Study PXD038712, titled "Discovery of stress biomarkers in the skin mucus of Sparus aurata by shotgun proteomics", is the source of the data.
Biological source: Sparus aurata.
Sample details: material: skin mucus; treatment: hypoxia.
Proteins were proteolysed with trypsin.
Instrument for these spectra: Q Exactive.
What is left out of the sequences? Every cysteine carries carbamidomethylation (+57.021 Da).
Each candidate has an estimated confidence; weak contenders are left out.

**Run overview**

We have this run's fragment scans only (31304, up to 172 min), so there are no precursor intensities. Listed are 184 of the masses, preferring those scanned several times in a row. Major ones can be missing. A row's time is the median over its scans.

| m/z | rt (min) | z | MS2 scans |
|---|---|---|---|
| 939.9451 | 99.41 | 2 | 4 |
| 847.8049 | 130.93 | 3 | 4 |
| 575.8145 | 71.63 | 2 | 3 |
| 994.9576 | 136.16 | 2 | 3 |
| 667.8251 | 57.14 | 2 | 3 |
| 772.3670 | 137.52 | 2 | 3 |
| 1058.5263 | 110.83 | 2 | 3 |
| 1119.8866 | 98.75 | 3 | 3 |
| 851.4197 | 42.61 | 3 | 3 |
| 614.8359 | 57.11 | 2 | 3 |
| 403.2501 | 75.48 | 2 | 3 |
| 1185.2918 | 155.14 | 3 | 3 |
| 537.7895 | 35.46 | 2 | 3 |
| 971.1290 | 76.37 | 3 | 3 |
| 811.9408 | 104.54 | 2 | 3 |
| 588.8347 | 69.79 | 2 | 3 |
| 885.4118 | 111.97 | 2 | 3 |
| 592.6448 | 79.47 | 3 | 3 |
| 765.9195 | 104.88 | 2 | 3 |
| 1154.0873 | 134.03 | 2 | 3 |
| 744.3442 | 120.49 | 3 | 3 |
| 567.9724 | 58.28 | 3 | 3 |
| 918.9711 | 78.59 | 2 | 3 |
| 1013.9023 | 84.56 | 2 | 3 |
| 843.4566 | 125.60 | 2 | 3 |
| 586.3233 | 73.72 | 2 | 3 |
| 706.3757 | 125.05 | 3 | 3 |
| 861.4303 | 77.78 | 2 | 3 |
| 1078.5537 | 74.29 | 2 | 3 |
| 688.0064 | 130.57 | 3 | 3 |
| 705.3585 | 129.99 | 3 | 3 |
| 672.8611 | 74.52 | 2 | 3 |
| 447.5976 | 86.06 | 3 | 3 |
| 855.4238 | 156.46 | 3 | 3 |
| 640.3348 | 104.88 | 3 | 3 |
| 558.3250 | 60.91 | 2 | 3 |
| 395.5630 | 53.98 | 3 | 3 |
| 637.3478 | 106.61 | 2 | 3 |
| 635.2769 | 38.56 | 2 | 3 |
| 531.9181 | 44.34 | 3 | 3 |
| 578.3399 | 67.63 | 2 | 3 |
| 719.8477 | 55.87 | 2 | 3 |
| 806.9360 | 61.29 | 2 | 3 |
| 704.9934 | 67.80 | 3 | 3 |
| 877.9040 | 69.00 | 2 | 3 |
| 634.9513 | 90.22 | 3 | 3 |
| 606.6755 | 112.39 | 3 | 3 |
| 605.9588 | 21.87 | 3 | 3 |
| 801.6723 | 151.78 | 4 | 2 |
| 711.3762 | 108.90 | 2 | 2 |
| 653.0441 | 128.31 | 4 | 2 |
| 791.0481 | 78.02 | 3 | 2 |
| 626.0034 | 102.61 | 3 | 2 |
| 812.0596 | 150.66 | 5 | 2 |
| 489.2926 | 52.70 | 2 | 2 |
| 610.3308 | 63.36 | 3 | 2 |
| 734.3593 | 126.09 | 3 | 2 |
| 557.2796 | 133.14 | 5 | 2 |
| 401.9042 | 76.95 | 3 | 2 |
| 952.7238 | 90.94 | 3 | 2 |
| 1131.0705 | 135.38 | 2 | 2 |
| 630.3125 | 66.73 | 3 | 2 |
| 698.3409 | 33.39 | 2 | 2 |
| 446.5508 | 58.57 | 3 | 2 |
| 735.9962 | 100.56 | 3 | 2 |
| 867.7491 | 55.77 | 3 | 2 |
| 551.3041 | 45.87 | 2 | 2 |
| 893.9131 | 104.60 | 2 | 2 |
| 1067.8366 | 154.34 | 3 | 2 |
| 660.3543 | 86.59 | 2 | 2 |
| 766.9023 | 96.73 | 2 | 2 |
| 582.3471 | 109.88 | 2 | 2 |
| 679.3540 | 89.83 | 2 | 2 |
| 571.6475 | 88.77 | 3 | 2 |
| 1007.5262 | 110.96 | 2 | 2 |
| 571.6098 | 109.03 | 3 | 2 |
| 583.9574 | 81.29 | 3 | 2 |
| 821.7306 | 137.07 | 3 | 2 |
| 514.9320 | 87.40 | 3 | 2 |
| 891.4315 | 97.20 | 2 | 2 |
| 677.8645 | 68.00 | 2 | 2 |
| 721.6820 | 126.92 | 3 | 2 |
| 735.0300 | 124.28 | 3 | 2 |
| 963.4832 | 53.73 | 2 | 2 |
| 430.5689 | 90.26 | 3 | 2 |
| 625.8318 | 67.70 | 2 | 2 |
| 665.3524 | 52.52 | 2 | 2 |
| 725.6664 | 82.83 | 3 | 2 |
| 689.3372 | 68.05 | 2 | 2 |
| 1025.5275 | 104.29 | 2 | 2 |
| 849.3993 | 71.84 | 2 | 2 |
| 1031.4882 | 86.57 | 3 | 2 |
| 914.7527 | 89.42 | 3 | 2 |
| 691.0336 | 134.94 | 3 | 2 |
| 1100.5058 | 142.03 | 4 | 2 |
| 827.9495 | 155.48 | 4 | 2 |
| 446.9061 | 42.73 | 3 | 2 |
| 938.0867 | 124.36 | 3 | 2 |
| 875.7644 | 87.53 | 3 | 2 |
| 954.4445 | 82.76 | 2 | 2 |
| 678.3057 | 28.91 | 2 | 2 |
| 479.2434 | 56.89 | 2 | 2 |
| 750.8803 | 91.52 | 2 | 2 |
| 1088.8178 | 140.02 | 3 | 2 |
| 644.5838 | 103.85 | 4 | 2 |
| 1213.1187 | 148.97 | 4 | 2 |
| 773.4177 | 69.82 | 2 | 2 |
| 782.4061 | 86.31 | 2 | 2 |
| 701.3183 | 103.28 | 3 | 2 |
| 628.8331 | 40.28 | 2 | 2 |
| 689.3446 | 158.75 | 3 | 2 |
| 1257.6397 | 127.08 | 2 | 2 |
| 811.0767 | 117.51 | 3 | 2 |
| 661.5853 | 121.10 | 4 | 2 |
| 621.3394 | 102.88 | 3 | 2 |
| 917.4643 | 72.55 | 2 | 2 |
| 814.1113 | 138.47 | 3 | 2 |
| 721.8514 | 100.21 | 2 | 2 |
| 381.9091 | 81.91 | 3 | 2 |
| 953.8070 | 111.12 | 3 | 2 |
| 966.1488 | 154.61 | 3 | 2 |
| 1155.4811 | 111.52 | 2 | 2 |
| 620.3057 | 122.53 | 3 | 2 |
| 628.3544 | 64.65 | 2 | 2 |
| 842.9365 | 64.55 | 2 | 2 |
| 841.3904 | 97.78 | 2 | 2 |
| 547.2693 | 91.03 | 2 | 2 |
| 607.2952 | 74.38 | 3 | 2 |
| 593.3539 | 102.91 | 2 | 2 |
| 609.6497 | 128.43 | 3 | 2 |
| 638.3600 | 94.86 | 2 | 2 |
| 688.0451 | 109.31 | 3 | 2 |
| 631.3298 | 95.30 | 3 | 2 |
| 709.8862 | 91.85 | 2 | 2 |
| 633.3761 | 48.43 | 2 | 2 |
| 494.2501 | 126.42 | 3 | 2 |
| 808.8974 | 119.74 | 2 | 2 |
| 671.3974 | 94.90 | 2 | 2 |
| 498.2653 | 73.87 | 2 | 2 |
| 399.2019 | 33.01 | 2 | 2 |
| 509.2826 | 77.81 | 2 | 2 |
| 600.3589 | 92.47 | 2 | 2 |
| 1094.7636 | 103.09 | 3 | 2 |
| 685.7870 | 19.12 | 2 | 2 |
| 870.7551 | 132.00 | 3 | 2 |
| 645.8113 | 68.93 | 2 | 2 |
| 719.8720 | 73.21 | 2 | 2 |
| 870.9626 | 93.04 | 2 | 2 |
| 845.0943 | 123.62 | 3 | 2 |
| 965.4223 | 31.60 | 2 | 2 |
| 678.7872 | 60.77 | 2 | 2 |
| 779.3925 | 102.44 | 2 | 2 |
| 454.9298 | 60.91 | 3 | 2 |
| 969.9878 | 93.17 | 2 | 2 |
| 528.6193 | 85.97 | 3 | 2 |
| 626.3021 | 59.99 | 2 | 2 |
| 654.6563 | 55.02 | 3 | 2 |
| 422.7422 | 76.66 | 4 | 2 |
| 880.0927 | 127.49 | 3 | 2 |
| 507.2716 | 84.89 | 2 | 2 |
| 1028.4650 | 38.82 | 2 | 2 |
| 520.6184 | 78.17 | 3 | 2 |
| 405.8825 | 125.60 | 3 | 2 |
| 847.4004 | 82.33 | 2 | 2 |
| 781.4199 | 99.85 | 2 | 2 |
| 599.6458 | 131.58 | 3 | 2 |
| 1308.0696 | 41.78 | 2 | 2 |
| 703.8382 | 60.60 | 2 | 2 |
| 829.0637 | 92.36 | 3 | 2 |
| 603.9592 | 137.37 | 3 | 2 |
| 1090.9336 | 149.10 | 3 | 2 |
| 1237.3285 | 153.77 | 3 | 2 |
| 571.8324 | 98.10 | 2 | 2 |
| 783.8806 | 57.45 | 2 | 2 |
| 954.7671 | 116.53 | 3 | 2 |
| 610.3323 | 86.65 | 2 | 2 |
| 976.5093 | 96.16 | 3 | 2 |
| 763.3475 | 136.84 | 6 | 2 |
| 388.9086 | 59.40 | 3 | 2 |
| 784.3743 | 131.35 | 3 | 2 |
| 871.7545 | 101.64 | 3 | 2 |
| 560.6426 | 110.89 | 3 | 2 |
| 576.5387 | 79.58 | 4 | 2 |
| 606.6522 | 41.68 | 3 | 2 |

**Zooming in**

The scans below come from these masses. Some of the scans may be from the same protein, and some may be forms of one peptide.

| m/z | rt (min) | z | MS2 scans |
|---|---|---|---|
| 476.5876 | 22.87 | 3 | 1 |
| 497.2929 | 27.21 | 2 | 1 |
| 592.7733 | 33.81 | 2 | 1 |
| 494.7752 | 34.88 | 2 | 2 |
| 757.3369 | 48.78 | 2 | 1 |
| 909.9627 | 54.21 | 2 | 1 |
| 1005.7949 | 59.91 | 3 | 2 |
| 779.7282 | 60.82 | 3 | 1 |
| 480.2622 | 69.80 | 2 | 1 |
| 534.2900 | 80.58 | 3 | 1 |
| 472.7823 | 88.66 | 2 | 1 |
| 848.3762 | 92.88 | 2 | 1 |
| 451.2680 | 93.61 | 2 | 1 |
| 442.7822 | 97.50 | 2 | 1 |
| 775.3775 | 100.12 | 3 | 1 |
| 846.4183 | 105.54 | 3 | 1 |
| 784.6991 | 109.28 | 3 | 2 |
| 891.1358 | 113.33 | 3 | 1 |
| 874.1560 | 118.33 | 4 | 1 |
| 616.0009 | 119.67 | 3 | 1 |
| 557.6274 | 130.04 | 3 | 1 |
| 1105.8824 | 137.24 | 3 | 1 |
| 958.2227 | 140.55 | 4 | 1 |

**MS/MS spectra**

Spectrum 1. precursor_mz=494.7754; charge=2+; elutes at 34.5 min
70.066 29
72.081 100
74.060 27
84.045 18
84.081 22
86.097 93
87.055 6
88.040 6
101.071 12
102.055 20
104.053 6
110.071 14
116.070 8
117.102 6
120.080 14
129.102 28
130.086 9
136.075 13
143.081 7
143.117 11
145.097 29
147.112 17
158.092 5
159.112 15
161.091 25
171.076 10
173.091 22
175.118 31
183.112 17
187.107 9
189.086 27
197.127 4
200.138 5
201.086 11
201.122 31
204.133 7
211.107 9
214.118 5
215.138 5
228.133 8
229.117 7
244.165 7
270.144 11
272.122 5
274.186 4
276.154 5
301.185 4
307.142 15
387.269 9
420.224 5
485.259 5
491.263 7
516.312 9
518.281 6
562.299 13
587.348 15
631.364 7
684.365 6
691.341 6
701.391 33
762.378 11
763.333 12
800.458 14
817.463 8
Proposed peptide: TSVNAELVR
Est. probability: 99%
Protein: Ubiquitin-like modifier-activating enzyme 6 (UBA6, A0A671UEJ7)
What each peak is: 72.081 is immonium V; 74.060 is a1; 84.045 is immonium E-H2O; 86.097 is immonium L/I; 87.055 is immonium N; 102.055 is immonium E; 158.092 is y1-NH3; 159.112 is internal SV-CO; 161.091 is a2; 171.076 is b2-H2O; 173.091 is internal AE-CO; 175.118 is y1; 187.107 is internal SV; 189.086 is b2; 201.086 is internal AE; 214.118 is internal VN; 270.144 is b3-H2O; 274.186 is y2; 387.269 is y3; 516.312 is y4; 587.348 is y5; 684.365 is y6-NH3; 701.391 is y6; 800.458 is y7

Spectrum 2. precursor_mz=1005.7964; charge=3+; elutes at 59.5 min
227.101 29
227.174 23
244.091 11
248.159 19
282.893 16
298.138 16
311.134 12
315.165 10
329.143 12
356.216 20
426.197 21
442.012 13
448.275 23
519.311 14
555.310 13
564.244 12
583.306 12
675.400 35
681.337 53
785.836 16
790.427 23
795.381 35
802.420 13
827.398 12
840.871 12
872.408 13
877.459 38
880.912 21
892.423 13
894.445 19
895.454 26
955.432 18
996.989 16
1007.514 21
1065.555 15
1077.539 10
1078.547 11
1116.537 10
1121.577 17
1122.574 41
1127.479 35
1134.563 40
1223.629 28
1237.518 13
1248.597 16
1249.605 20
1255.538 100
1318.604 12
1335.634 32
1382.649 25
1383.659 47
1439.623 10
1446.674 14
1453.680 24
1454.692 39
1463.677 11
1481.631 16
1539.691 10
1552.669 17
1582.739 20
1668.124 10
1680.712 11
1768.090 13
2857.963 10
Proposed peptide: KPDELNEEGDQPEAQSNGAESN(deam)GVASLTK
Est. probability: 99%
Protein: ATP-binding cassette sub-family F member 2 (ABCF2, A0A671YEQ8)
What each peak is: 227.101 is b4-NH3^2; 244.091 is internal NE; 248.159 is y2; 298.138 is internal PEA; 311.134 is internal EAQ-H2O; 315.165 is internal GVAS; 329.143 is internal EAQ; 426.197 is internal QPEA; 448.275 is y4; 519.311 is y5; 555.310 is a5; 564.244 is b10^2; 583.306 is b5; 675.400 is y7; 790.427 is y8; 840.871 is b15^2; 872.408 is y18-NH3^2; 877.459 is y9; 880.912 is y18^2; 955.432 is b8; 1077.539 is y11; 1078.547 is y11 isotope; 1127.479 is b10; 1134.563 is y12; 1237.518 is b11-H2O; 1248.597 is y13; 1249.605 is y13 isotope; 1255.538 is b11; 1318.604 is y14-NH3; 1335.634 is y14; 1446.674 is y15-NH3; 1481.631 is b13; 1552.669 is b14

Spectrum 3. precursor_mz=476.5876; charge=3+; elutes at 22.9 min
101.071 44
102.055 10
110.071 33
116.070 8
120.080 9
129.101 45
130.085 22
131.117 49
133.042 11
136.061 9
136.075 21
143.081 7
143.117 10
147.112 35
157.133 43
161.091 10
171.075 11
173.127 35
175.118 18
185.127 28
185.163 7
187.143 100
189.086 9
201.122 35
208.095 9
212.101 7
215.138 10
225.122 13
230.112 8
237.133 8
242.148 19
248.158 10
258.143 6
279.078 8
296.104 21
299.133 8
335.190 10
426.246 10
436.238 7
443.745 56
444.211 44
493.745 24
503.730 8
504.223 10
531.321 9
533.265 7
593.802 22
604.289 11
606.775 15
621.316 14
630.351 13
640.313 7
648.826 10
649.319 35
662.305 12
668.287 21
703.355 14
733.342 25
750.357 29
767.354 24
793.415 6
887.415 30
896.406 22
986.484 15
Proposed peptide: LQTVVHENATSTK
Est. probability: 99%
Protein: AIG1-type G domain-containing protein (A0A671U0M7)
What each peak is: 101.071 is immonium Q; 102.055 is immonium E; 110.071 is immonium H; 116.070 is y2-NH3^2; 129.101 is y1-H2O; 130.085 is y1-NH3; 147.112 is y1; 225.122 is b2-NH3; 242.148 is b2; 248.158 is y2; 335.190 is y3; 436.238 is y4; 444.211 is y8^2; 493.745 is y9^2; 593.802 is y11^2; 604.289 is y6-NH3; 621.316 is y6; 648.826 is y12-H2O^2; 649.319 is y12-NH3^2; 750.357 is y7; 887.415 is y8; 986.484 is y9

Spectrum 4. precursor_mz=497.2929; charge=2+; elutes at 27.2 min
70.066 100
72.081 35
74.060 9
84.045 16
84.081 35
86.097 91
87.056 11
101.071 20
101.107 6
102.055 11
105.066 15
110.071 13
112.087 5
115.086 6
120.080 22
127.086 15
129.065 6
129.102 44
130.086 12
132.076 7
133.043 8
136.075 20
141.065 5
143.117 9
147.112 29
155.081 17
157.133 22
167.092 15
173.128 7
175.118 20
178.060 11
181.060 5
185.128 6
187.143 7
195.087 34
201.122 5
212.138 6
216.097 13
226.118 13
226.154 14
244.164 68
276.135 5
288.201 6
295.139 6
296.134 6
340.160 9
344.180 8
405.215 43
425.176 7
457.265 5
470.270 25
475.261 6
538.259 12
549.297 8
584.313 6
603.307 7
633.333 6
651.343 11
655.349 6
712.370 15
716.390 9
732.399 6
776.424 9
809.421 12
Proposed peptide: GHTEIIVPK
Est. probability: 90%
Protein: Ubiquitin-like modifier-activating enzyme 6 (UBA6, A0A671UEJ7)
What each peak is: 70.066 is immonium P; 72.081 is immonium V; 74.060 is immonium T; 84.045 is immonium E-H2O; 84.081 is immonium K-NH3; 86.097 is immonium L/I; 101.107 is immonium K; 102.055 is immonium E; 110.071 is immonium H; 129.102 is y1-H2O; 130.086 is y1-NH3; 147.112 is y1; 167.092 is a2; 195.087 is b2; 226.154 is y2-H2O; 244.164 is y2; 296.134 is b3; 344.180 is internal TEI; 425.176 is b4; 457.265 is internal TEII; 538.259 is b5; 633.333 is b6-H2O; 651.343 is b6; 732.399 is b7-H2O

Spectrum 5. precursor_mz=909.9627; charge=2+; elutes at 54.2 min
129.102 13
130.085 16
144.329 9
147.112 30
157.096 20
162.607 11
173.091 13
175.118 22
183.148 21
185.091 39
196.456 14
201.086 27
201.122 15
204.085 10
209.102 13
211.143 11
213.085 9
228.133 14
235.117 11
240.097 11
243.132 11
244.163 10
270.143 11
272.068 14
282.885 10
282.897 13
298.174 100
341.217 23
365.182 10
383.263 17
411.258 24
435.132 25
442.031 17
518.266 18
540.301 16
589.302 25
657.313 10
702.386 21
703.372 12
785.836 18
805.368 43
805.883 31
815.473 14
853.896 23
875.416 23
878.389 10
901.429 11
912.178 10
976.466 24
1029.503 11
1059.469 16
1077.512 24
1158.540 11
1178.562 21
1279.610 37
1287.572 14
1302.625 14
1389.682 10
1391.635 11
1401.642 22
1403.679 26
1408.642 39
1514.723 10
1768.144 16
Proposed peptide: SPLIETTTTGDNNQSLK
Est. probability: 99%
Protein: Protein phosphatase 1 regulatory subunit (PPP1R12A, A0A671XEX0)
What each peak is: 129.102 is y1-H2O; 130.085 is y1-NH3; 147.112 is y1; 157.096 is a2; 185.091 is b2; 298.174 is b3; 383.263 is a4; 411.258 is b4; 540.301 is b5; 703.372 is y6; 875.416 is y8; 976.466 is y9; 1077.512 is y10; 1178.562 is y11; 1279.610 is y12; 1391.635 is y13-NH3; 1408.642 is y13

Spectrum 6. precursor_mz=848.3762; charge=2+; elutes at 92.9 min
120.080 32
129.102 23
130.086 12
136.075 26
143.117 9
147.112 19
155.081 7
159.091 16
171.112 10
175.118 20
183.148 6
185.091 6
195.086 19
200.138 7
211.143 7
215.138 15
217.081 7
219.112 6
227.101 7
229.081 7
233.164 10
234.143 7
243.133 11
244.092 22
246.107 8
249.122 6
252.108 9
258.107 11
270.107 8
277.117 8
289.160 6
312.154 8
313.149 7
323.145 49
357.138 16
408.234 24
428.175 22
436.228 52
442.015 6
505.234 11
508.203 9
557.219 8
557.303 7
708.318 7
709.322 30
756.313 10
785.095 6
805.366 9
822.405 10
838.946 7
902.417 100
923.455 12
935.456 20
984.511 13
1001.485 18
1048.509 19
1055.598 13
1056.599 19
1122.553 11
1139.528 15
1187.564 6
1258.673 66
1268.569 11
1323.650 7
Proposed peptide: (ac)-ADQAESETIGFSENR
Est. probability: 99%
Protein: Transcription elongation regulator 1 (TCERG1, A0A671VSI0)
What each peak is: 120.080 is immonium F; 175.118 is y1; 229.081 is b2; 289.160 is y2; 357.138 is b3; 428.175 is b4; 505.234 is y4; 557.219 is b5; 709.322 is y6; 822.405 is y7; 923.455 is y8; 1139.528 is y10; 1268.569 is y11

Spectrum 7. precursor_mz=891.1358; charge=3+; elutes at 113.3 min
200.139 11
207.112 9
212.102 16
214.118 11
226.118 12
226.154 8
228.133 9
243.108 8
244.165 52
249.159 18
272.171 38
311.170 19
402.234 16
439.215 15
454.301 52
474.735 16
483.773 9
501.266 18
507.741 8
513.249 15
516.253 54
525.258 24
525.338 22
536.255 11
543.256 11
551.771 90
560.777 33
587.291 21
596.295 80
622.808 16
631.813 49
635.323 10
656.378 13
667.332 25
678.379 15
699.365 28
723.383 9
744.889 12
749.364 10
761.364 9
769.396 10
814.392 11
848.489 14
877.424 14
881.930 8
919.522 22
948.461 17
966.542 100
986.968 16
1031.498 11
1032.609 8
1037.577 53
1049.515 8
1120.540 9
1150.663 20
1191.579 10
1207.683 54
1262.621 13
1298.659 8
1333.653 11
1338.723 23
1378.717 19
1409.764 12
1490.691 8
Proposed peptide: AAQHQVNQATAAAAMGIAPNVMAPLPK
Est. probability: 99%
Protein: Muscleblind-like splicing regulator 1 (MBNL1, A0A671Y0P9)
What each peak is: 200.139 is internal QV-CO; 212.102 is internal PN; 214.118 is internal VN; 226.154 is y2-H2O; 228.133 is internal QV; 243.108 is internal NQ; 244.165 is y2; 311.170 is internal PNV; 439.215 is b8^2; 454.301 is y4; 474.735 is b9^2; 483.773 is y9^2; 513.249 is internal PNVMA; 516.253 is b10-H2O^2; 525.258 is b10^2; 525.338 is y5; 536.255 is b5; 551.771 is b11-H2O^2; 560.777 is b11^2; 587.291 is b12-H2O^2; 596.295 is b12^2; 622.808 is b13-H2O^2; 631.813 is b13^2; 635.323 is b6; 656.378 is y6; 667.332 is b14^2; 749.364 is b7; 761.364 is b16^2; 877.424 is b8; 948.461 is b9; 966.542 is y9; 1031.498 is b10-H2O; 1037.577 is y10; 1049.515 is b10; 1120.540 is b11; 1150.663 is y11; 1191.579 is b12; 1207.683 is y12; 1262.621 is b13; 1333.653 is b14; 1338.723 is y13; 1409.764 is y14
Probably co-isolated: YLQGSDSIAGIYLGPTK/2 at m/z 891.97, with 402.234 is y4; 678.379 is y6; 848.489 is y8; 919.522 is y9; 1032.609 is y10; 1378.717 is y14

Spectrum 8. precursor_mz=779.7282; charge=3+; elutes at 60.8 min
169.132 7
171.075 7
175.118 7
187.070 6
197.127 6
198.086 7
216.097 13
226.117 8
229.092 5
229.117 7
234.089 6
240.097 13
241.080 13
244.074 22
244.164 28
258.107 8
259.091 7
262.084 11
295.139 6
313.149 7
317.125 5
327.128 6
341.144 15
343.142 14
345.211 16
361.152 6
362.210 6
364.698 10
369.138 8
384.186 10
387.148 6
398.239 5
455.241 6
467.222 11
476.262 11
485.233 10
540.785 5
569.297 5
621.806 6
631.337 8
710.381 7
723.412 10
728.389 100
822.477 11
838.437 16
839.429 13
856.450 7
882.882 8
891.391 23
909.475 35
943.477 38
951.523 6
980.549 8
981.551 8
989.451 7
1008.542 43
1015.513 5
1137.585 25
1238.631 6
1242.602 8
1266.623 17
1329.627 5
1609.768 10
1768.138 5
Proposed peptide: not identified

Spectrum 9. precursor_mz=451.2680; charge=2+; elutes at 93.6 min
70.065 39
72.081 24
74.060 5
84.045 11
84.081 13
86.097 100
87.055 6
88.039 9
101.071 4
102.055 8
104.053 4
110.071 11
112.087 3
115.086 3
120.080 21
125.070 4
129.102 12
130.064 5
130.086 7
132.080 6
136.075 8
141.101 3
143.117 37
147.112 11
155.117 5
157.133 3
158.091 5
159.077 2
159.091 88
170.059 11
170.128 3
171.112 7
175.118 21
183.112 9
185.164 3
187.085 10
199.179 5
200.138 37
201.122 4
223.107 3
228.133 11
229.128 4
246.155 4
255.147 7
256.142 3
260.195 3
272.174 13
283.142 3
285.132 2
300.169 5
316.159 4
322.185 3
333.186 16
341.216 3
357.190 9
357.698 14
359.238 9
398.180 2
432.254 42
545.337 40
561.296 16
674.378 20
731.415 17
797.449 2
Proposed peptide: GLWLVSAR
Est. probability: 99%
Protein: PrdX deacylase domain-containing protein 1 (LOC115596074, A0A671YJI3)
What each peak is: 72.081 is immonium V; 86.097 is immonium L/I; 112.087 is immonium R-NH3; 143.117 is a2; 158.091 is y1-NH3; 159.077 is internal SA; 159.091 is immonium W; 171.112 is b2; 175.118 is y1; 229.128 is y2-NH3; 246.155 is y2; 272.174 is internal LW-CO; 300.169 is internal LW; 316.159 is y3-NH3; 333.186 is y3; 357.190 is b3; 357.698 is y6-NH3^2; 432.254 is y4; 545.337 is y5; 731.415 is y6
Probably co-isolated: NLLSDLAR/2 at m/z 451.26, with 228.133 is b2; 341.216 is b3; 359.238 is y3; 561.296 is y5; 674.378 is y6

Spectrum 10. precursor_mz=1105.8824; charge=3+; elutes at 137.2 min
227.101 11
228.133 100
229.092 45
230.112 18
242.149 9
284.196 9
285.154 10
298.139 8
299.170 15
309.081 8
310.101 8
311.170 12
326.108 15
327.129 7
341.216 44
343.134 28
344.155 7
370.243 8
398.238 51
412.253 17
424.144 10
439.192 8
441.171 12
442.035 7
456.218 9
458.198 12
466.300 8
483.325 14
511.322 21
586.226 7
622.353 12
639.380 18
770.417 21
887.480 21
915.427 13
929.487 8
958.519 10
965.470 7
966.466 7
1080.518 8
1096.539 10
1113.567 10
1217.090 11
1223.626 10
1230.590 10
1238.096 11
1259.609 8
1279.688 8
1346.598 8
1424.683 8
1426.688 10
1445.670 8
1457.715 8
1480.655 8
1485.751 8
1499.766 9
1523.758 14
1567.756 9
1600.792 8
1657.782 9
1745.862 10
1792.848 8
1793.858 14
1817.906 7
Proposed peptide: NIIGLQMGTNAGASQAGMTGYGRPR(cit)QIINNNP
Est. probability: 70%
Next best: NIIGLQMGTNAGASQAGMTGYGR(cit)PRQIINNNP (prob. 20%)
Protein: Transgelin (TAGLN, A0A671X4V3)
What each peak is, assuming the first: 228.133 is b2; 229.092 is internal NN; 230.112 is y2; 242.149 is internal LQ; 284.196 is internal IIG; 299.170 is internal GLQ; 327.129 is y3-NH3; 341.216 is b3; 343.134 is internal NNN; 344.155 is y3; 370.243 is a4; 398.238 is b4; 412.253 is internal IGLQ; 441.171 is y4-NH3; 456.218 is internal INNN; 458.198 is y4; 483.325 is a5; 511.322 is b5; 622.353 is b6-NH3; 639.380 is b6; 770.417 is b7; 1096.539 is b11-NH3; 1113.567 is b11; 1279.688 is y11; 1499.766 is y13; 1567.756 is b17-NH3

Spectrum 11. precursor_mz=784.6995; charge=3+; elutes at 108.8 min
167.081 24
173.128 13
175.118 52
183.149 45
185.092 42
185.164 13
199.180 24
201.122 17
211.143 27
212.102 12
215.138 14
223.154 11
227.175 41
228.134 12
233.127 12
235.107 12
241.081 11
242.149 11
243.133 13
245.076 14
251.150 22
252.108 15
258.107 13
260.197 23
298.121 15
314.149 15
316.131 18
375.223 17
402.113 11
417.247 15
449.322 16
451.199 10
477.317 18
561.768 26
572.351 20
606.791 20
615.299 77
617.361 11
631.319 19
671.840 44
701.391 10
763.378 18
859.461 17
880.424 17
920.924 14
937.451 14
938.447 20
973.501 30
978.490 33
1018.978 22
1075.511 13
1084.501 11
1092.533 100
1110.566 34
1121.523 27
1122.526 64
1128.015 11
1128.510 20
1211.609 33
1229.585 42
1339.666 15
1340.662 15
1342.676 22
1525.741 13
Proposed peptide: PSMYNSFWQTHNSAEGVLQR
Est. probability: 99%
Protein: Ubiquitin-like modifier-activating enzyme 6 (UBA6, A0A671UEJ7)
What each peak is: 167.081 is b2-H2O; 175.118 is y1; 185.092 is b2; 258.107 is internal AEG; 298.121 is b3-H2O; 316.131 is b3; 572.351 is y5; 701.391 is y6; 763.378 is y13^2; 859.461 is y8; 880.424 is y15^2; 937.451 is y16^2; 973.501 is y9; 1018.978 is y17^2; 1084.501 is y18^2; 1110.566 is y10; 1128.015 is y19^2; 1128.510 is y19^2 isotope; 1211.609 is y11; 1339.666 is y12; 1340.662 is y12 isotope; 1525.741 is y13

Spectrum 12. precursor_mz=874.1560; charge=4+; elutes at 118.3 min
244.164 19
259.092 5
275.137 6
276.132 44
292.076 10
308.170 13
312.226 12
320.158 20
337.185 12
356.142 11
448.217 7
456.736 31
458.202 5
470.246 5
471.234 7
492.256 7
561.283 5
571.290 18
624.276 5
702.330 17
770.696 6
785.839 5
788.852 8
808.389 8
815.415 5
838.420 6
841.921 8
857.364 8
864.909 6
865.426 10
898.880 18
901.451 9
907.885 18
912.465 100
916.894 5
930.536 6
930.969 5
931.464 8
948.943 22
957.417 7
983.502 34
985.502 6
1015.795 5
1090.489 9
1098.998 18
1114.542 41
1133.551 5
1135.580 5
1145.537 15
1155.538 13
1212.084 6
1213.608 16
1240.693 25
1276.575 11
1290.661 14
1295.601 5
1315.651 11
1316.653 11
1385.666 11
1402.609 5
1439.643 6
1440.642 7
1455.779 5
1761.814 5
Proposed peptide: TAFQPEETSTQEFHVDETTTVMAPLMTHTGR isolated at M+1
Est. probability: 75%
Next best: TAFQPEETSTQ(deam)EFHVDETTTVMAPLMTHTGR (prob. 10%); other (prob. 15%)
Protein: Angiotensinogen (AGT, A0A671TR53)
What each peak is, assuming the first: 320.158 is b3; 356.142 is internal PEE; 448.217 is b4; 456.736 is y8^2; 470.246 is y4; 492.256 is y9^2; 571.290 is y5; 702.330 is y6; 815.415 is y7; 912.465 is y8; 983.502 is y9; 1015.795 is y27^3; 1114.542 is y10; 1213.608 is y11

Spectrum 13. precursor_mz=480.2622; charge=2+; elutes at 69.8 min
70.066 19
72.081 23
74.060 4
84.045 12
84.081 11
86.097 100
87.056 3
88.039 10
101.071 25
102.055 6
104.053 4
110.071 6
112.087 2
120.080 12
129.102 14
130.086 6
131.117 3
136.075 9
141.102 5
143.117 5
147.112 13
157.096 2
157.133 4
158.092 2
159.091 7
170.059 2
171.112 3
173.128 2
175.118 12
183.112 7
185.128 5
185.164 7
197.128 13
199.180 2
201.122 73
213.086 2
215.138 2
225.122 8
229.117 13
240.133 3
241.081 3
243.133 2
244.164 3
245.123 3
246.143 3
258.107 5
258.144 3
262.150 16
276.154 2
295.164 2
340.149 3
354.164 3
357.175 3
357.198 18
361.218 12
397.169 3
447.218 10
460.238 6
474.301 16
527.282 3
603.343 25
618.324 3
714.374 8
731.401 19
Proposed peptide: DLQELVSR
Est. probability: 99%
Protein: AIG1-type G domain-containing protein (A0A671X392)
What each peak is: 72.081 is immonium V; 84.045 is immonium E-H2O; 86.097 is immonium L/I; 88.039 is a1; 101.071 is immonium Q; 102.055 is immonium E; 112.087 is immonium R-NH3; 158.092 is y1-NH3; 175.118 is y1; 201.122 is a2; 215.138 is internal EL-CO; 225.122 is internal EL-H2O; 229.117 is b2; 243.133 is internal EL; 245.123 is y2-NH3; 258.107 is internal QE; 262.150 is y2; 340.149 is b3-NH3; 357.175 is b3; 357.198 is y6-H2O^2; 361.218 is y3; 474.301 is y4; 603.343 is y5; 714.374 is y6-NH3; 731.401 is y6

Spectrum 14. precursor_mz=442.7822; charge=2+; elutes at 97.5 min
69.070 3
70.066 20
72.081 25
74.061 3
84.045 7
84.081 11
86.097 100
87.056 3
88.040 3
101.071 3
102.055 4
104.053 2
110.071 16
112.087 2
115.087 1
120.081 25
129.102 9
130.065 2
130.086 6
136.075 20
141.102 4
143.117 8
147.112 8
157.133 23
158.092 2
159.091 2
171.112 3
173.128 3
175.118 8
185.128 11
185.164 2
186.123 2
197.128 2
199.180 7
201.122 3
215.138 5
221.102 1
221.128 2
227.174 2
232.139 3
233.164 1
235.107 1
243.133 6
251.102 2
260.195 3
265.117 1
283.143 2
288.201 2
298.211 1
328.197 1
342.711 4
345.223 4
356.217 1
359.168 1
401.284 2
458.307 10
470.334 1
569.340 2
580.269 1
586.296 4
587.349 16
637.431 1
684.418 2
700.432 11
Proposed peptide: ALIEILGR
Est. probability: 99%
Protein: Hydroxyacylglutathione hydrolase, mitochondrial (HAGH, A0A671YDA6)
What each peak is: 84.045 is immonium E-H2O; 86.097 is immonium L/I; 102.055 is immonium E; 112.087 is immonium R-NH3; 143.117 is internal LG-CO; 157.133 is a2; 158.092 is y1-NH3; 171.112 is internal LG; 175.118 is y1; 185.128 is b2; 199.180 is internal LI-CO; 215.138 is internal IE-CO; 227.174 is internal LI; 232.139 is y2; 243.133 is internal IE; 298.211 is b3; 328.197 is y3-NH3; 345.223 is y3; 356.217 is internal LIE; 458.307 is y4; 569.340 is y5-H2O; 587.349 is y5; 700.432 is y6

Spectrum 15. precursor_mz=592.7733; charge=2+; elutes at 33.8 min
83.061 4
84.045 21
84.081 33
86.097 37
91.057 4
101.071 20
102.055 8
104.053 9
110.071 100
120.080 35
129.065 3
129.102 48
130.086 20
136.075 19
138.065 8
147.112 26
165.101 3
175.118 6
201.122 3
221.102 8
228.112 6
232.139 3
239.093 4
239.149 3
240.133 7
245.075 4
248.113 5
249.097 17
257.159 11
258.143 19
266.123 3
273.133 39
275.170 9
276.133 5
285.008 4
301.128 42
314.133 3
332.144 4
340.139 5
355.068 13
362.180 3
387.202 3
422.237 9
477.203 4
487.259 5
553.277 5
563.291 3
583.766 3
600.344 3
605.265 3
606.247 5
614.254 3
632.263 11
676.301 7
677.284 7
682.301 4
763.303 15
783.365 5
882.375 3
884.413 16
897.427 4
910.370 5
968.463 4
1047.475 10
Proposed peptide: HYTTEMFQK
Est. probability: 99%
Protein: AIG1-type G domain-containing protein (A0A671X392)
What each peak is: 84.045 is immonium E-H2O; 84.081 is immonium K-NH3; 101.071 is immonium Q; 102.055 is immonium E; 104.053 is immonium M; 110.071 is immonium H; 120.080 is immonium F; 129.102 is y1-H2O; 130.086 is y1-NH3; 136.075 is immonium Y; 147.112 is y1; 257.159 is y2-H2O; 258.143 is y2-NH3; 273.133 is a2; 275.170 is y2; 276.133 is internal FQ; 301.128 is b2; 314.133 is internal TTE-H2O; 332.144 is internal TTE; 422.237 is y3; 553.277 is y4; 583.766 is precursor-H2O^2; 614.254 is b5-H2O; 632.263 is b5; 763.303 is b6; 783.365 is y6; 882.375 is a7; 884.413 is y7; 910.370 is b7; 1047.475 is y8

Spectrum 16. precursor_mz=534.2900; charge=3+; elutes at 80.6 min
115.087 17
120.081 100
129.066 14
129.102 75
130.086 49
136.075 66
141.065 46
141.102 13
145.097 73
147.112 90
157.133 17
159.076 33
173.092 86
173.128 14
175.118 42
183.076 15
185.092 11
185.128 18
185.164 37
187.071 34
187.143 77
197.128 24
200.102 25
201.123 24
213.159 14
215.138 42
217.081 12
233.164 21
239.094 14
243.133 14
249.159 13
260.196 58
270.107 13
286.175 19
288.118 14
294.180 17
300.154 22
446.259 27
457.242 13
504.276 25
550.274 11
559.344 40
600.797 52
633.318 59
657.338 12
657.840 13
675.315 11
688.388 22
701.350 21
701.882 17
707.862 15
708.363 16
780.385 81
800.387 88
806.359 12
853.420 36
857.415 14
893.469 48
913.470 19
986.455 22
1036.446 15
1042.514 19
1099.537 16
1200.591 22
Proposed peptide: AQLRDTDLELADLK
Est. probability: 99%
Protein: Protein phosphatase 1 regulatory subunit (PPP1R12A, A0A671XEX0)
What each peak is: 129.102 is y1-H2O; 130.086 is y1-NH3; 147.112 is y1; 183.076 is b2-NH3; 200.102 is b2; 260.196 is y2; 300.154 is internal LAD; 446.259 is y4; 457.242 is b8^2; 559.344 is y5; 688.388 is y6; 800.387 is b7; 913.470 is b8; 1042.514 is b9
Probably co-isolated: ADTLTLEERDYFK/3 at m/z 534.27, with 187.071 is b2; 288.118 is b3; 294.180 is y2; 857.415 is y6; 986.455 is y7; 1099.537 is y8; 1200.591 is y9

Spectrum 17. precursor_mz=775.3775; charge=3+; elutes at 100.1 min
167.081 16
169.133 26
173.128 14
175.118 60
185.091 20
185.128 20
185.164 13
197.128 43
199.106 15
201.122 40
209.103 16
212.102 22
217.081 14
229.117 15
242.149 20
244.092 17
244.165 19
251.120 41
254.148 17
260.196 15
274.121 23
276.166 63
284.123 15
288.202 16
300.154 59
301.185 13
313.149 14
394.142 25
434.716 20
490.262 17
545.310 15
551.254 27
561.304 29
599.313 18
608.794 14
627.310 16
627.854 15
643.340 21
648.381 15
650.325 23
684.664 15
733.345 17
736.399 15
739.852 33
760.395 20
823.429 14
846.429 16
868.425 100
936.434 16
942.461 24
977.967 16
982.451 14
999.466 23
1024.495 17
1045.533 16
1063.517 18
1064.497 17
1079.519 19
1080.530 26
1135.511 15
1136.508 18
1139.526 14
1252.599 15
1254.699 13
Proposed peptide: none found

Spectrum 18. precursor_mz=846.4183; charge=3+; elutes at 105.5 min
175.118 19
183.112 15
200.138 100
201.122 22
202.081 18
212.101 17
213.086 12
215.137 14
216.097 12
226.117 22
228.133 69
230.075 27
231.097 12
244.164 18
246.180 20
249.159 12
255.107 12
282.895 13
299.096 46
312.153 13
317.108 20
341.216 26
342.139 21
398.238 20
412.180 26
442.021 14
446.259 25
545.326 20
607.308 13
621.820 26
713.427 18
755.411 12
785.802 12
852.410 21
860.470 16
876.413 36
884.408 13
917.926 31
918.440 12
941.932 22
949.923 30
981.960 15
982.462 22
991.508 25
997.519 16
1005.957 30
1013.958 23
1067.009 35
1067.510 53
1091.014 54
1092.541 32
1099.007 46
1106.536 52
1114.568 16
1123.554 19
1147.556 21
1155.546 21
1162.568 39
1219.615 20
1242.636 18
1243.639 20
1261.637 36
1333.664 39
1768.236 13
Proposed peptide: NIIGLQM(ox)GTNAGASQAGMTGYGRPR
Est. probability: 70%
Next best: NIIGLQMGTNAGASQAGM(ox)TGYGRPR (prob. 20%)
Protein: Transgelin (TAGLN, A0A671X4V3)
What each peak is, assuming the first: 175.118 is y1; 200.138 is a2; 216.097 is internal GAS; 228.133 is b2; 341.216 is b3; 398.238 is b4; 876.413 is y18^2; 917.926 is y19-CH4SO^2; 949.923 is y19^2; 981.960 is y20-CH4SO^2; 982.462 is y20-CH4SO^2 isotope; 1013.958 is y20^2; 1067.009 is y22-CH4SO^2; 1067.510 is y22-CH4SO^2 isotope; 1099.007 is y22^2; 1123.554 is y23-CH4SO^2; 1155.546 is y23^2

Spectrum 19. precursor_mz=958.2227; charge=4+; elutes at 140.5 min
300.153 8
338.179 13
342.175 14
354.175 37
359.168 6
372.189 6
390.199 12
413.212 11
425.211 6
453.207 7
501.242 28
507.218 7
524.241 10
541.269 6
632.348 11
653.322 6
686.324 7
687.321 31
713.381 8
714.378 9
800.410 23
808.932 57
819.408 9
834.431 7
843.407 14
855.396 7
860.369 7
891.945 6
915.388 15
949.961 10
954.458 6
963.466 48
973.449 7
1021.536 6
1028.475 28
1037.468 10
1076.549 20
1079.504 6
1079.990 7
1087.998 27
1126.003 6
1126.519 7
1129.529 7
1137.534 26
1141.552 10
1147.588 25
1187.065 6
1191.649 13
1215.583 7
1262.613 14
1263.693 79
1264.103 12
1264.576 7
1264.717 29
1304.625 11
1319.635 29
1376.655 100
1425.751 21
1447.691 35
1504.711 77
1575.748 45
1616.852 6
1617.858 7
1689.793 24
Proposed peptide: EIFIQTITQDNPGVVTCMDNQPHGLQTGQSVVFR
Est. probability: 90%
Protein: Ubiquitin-like modifier-activating enzyme 6 (UBA6, A0A671UEJ7)
What each peak is: 372.189 is b3-H2O; 390.199 is b3; 713.381 is y13^2; 714.378 is b6-H2O; 834.431 is y15^2; 891.945 is y16^2; 1021.536 is y9; 1028.475 is y18-H2O^2; 1037.468 is y18^2; 1087.998 is y19^2; 1137.534 is y20^2; 1187.065 is y21^2; 1191.649 is y11; 1215.583 is y22^2; 1264.103 is y23^2; 1425.751 is y13

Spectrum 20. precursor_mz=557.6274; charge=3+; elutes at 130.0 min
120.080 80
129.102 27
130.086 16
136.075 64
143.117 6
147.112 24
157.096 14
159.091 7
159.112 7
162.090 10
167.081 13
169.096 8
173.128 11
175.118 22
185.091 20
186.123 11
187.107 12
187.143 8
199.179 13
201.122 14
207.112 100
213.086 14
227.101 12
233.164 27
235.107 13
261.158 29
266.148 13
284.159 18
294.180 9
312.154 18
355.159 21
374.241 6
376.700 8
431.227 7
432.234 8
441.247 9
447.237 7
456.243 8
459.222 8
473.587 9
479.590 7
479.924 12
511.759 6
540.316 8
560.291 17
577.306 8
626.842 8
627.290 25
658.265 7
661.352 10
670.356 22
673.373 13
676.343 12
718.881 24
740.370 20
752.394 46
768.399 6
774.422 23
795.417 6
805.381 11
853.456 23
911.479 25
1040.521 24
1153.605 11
Proposed peptide: SFPSVIEHTIQWAR
Est. probability: 99%
Protein: Ubiquitin-like modifier-activating enzyme 6 (UBA6, A0A671UEJ7)
What each peak is: 120.080 is immonium F; 157.096 is internal PS-CO; 159.091 is immonium W; 159.112 is internal SV-CO; 167.081 is internal PS-H2O; 169.096 is internal SV-H2O; 175.118 is y1; 185.091 is internal PS; 187.107 is internal SV; 207.112 is a2; 235.107 is b2; 266.148 is internal PSV-H2O; 284.159 is internal PSV; 431.227 is internal FPSV; 432.234 is y3; 447.237 is y7-H2O^2; 456.243 is y7^2; 479.590 is y12^3; 511.759 is y8-H2O^2; 560.291 is y4; 577.306 is y9^2; 626.842 is y10^2; 661.352 is y11-H2O^2; 670.356 is y11^2; 673.373 is y5; 718.881 is y12^2; 740.370 is b13-NH3^2; 774.422 is y6; 911.479 is y7; 1040.521 is y8; 1153.605 is y9

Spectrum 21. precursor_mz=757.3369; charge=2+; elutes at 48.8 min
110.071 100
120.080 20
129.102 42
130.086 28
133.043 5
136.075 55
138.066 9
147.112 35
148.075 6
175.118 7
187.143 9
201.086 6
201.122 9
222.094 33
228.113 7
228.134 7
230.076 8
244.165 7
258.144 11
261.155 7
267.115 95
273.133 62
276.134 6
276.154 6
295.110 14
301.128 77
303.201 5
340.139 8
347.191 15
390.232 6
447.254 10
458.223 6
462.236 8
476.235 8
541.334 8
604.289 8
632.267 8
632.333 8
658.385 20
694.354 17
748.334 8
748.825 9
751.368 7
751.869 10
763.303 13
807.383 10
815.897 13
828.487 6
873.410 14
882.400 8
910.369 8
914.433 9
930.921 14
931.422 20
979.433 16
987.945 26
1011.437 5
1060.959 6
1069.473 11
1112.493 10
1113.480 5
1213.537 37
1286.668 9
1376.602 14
Proposed peptide: HYTTEMFQEAEK
Est. probability: 99%
Protein: a variant or close relative of AIG1-type G domain-containing protein (A0A671X392)
What each peak is: 110.071 is immonium H; 120.080 is immonium F; 129.102 is y1-H2O; 130.086 is y1-NH3; 136.075 is immonium Y; 147.112 is y1; 201.086 is internal EA; 258.144 is y2-H2O; 273.133 is a2; 276.134 is internal FQ; 276.154 is y2; 301.128 is b2; 347.191 is y3; 458.223 is y4-H2O; 476.235 is y4; 604.289 is y5; 632.267 is b5; 748.334 is precursor-H2O^2; 748.825 is precursor-NH3^2; 751.368 is y6; 763.303 is b6; 882.400 is y7; 910.369 is b7; 1011.437 is y8; 1112.493 is y9; 1213.537 is y10; 1376.602 is y11
Probably co-isolated: MYNDDQDSFVRHEANGSGVK/3 at m/z 757.00, with 295.110 is b2; 303.201 is y3; 390.232 is y4; 447.254 is y5; 632.333 is y7

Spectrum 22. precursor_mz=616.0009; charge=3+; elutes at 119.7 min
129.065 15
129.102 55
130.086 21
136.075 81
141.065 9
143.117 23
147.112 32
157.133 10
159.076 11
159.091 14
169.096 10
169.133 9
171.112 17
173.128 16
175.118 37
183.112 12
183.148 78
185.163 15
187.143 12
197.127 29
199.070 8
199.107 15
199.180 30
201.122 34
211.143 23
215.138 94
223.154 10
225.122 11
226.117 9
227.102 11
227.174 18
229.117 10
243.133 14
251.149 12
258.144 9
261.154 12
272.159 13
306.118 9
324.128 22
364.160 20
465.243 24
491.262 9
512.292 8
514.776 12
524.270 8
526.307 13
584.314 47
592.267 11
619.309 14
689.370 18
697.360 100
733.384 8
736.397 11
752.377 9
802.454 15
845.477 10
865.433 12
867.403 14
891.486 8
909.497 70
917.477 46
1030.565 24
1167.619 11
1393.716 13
Proposed peptide: EIPIPEHIDIYHLTR
Est. probability: 99%
Protein: ATP-binding cassette sub-family F member 2 (ABCF2, A0A671YEQ8)
What each peak is: 136.075 is immonium Y; 175.118 is y1; 215.138 is a2; 225.122 is b2-H2O; 243.133 is b2; 364.160 is internal PEH; 526.307 is y4; 584.314 is y9^2; 592.267 is internal PEHID; 689.370 is y5; 697.360 is y11^2; 802.454 is y6; 917.477 is y7; 1030.565 is y8; 1167.619 is y9; 1393.716 is y11
Probably co-isolated: VVEHSIAEIDDLFTEK/3 at m/z 615.65, with 147.112 is y1; 465.243 is b4; 524.270 is y4; 736.397 is b7; 752.377 is y6; 865.433 is b8; 867.403 is y7

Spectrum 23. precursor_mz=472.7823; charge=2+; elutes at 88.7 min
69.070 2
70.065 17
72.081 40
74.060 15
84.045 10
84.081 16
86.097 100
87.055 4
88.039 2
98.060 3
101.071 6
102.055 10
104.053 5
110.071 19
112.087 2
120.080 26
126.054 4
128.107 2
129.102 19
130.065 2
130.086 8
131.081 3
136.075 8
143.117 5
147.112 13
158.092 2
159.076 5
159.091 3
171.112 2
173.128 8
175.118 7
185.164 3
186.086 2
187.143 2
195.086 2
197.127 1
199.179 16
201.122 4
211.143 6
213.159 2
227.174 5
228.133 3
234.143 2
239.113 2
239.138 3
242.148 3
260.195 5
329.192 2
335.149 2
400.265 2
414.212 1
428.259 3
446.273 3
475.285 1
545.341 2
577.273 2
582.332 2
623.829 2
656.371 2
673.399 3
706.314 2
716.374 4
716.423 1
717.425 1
Proposed peptide: TGIQVWLK
Est. probability: 99%
Protein: Transgelin (TAGLN, A0A671X4V3)
What each peak is: 72.081 is immonium V; 74.060 is a1; 84.045 is immonium Q-NH3; 84.081 is immonium K-NH3; 86.097 is immonium L/I; 101.071 is immonium Q; 129.102 is y1-H2O; 130.086 is y1-NH3; 131.081 is a2; 143.117 is internal GI-CO; 147.112 is y1; 159.076 is b2; 159.091 is immonium W; 171.112 is internal GI; 228.133 is internal QV; 242.148 is internal IQ; 260.195 is y2; 414.212 is internal QVW; 446.273 is y3; 545.341 is y4; 656.371 is y5-NH3; 673.399 is y5

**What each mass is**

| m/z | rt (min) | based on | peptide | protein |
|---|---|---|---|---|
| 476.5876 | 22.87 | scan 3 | LQTVVHENATSTK | AIG1-type G domain-containing protein (A0A671U0M7) |
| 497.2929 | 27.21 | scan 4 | GHTEIIVPK | UBA6 |
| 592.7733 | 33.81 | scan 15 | HYTTEMFQK | AIG1-type G domain-containing protein (A0A671X392) |
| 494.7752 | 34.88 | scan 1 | TSVNAELVR | UBA6 |
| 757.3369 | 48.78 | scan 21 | HYTTEMFQEAEK | a variant or close relative of AIG1-type G domain-containing protein (A0A671X392) |
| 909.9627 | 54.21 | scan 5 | SPLIETTTTGDNNQSLK | PPP1R12A |
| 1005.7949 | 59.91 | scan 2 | KPDELNEEGDQPEAQSNGAESN(deam)GVASLTK | ABCF2 |
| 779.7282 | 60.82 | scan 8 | not assigned | - |
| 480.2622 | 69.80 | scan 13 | DLQELVSR | AIG1-type G domain-containing protein (A0A671X392) |
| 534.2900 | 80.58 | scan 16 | AQLRDTDLELADLK | PPP1R12A |
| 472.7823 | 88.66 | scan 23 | TGIQVWLK | TAGLN |
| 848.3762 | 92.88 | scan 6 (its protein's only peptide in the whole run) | (ac)-ADQAESETIGFSENR | TCERG1 (rests on one peptide) |
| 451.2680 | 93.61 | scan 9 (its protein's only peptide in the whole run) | GLWLVSAR | PrdX deacylase domain-containing protein 1 (A0A671YJI3) (rests on one peptide) |
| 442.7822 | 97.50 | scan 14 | ALIEILGR | HAGH |
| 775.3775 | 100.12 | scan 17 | not assigned | - |
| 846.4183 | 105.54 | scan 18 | NIIGLQM(ox)GTNAGASQAGMTGYGRPR (site uncertain) | TAGLN |
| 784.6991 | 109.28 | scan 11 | PSMYNSFWQTHNSAEGVLQR | UBA6 |
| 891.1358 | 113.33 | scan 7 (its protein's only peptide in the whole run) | AAQHQVNQATAAAAMGIAPNVMAPLPK | MBNL1 (rests on one peptide) |
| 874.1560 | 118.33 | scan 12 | TAFQPEETSTQEFHVDETTTVMAPLMTHTGR isolated at M+1 (uncertain) | AGT |
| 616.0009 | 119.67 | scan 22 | EIPIPEHIDIYHLTR | ABCF2 |
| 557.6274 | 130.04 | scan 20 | SFPSVIEHTIQWAR | UBA6 |
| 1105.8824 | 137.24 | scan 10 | NIIGLQMGTNAGASQAGMTGYGRPR(cit)QIINNNP (site uncertain) | TAGLN |
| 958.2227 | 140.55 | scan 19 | EIFIQTITQDNPGVVTCMDNQPHGLQTGQSVVFR | UBA6 |

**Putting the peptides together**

- Scans 1, 4, 11, 19 and 20: 5 peptides of Ubiquitin-like modifier-activating enzyme 6 (UBA6, A0A671UEJ7). These scans cover residues 184-217, 324-332, 553-561, 584-597 and 608-627 of its 1014 residues.
- Scans 2 and 22: 2 peptides of ATP-binding cassette sub-family F member 2 (ABCF2, A0A671YEQ8). These scans cover residues 85-113 and 190-204 of its 671 residues.
- Scans 5 and 16: 2 peptides of Protein phosphatase 1 regulatory subunit (PPP1R12A, A0A671XEX0). These scans cover residues 300-316 and 989-1002 of its 1071 residues.
- Scans 10, 18 and 23: 3 peptides of Transgelin (TAGLN, A0A671X4V3). These scans cover residues 60-67 and 181-212 of its 212 residues.
- Scans 13, 15 and 21: 3 peptides of AIG1-type G domain-containing protein (A0A671X392) or of its close relatives.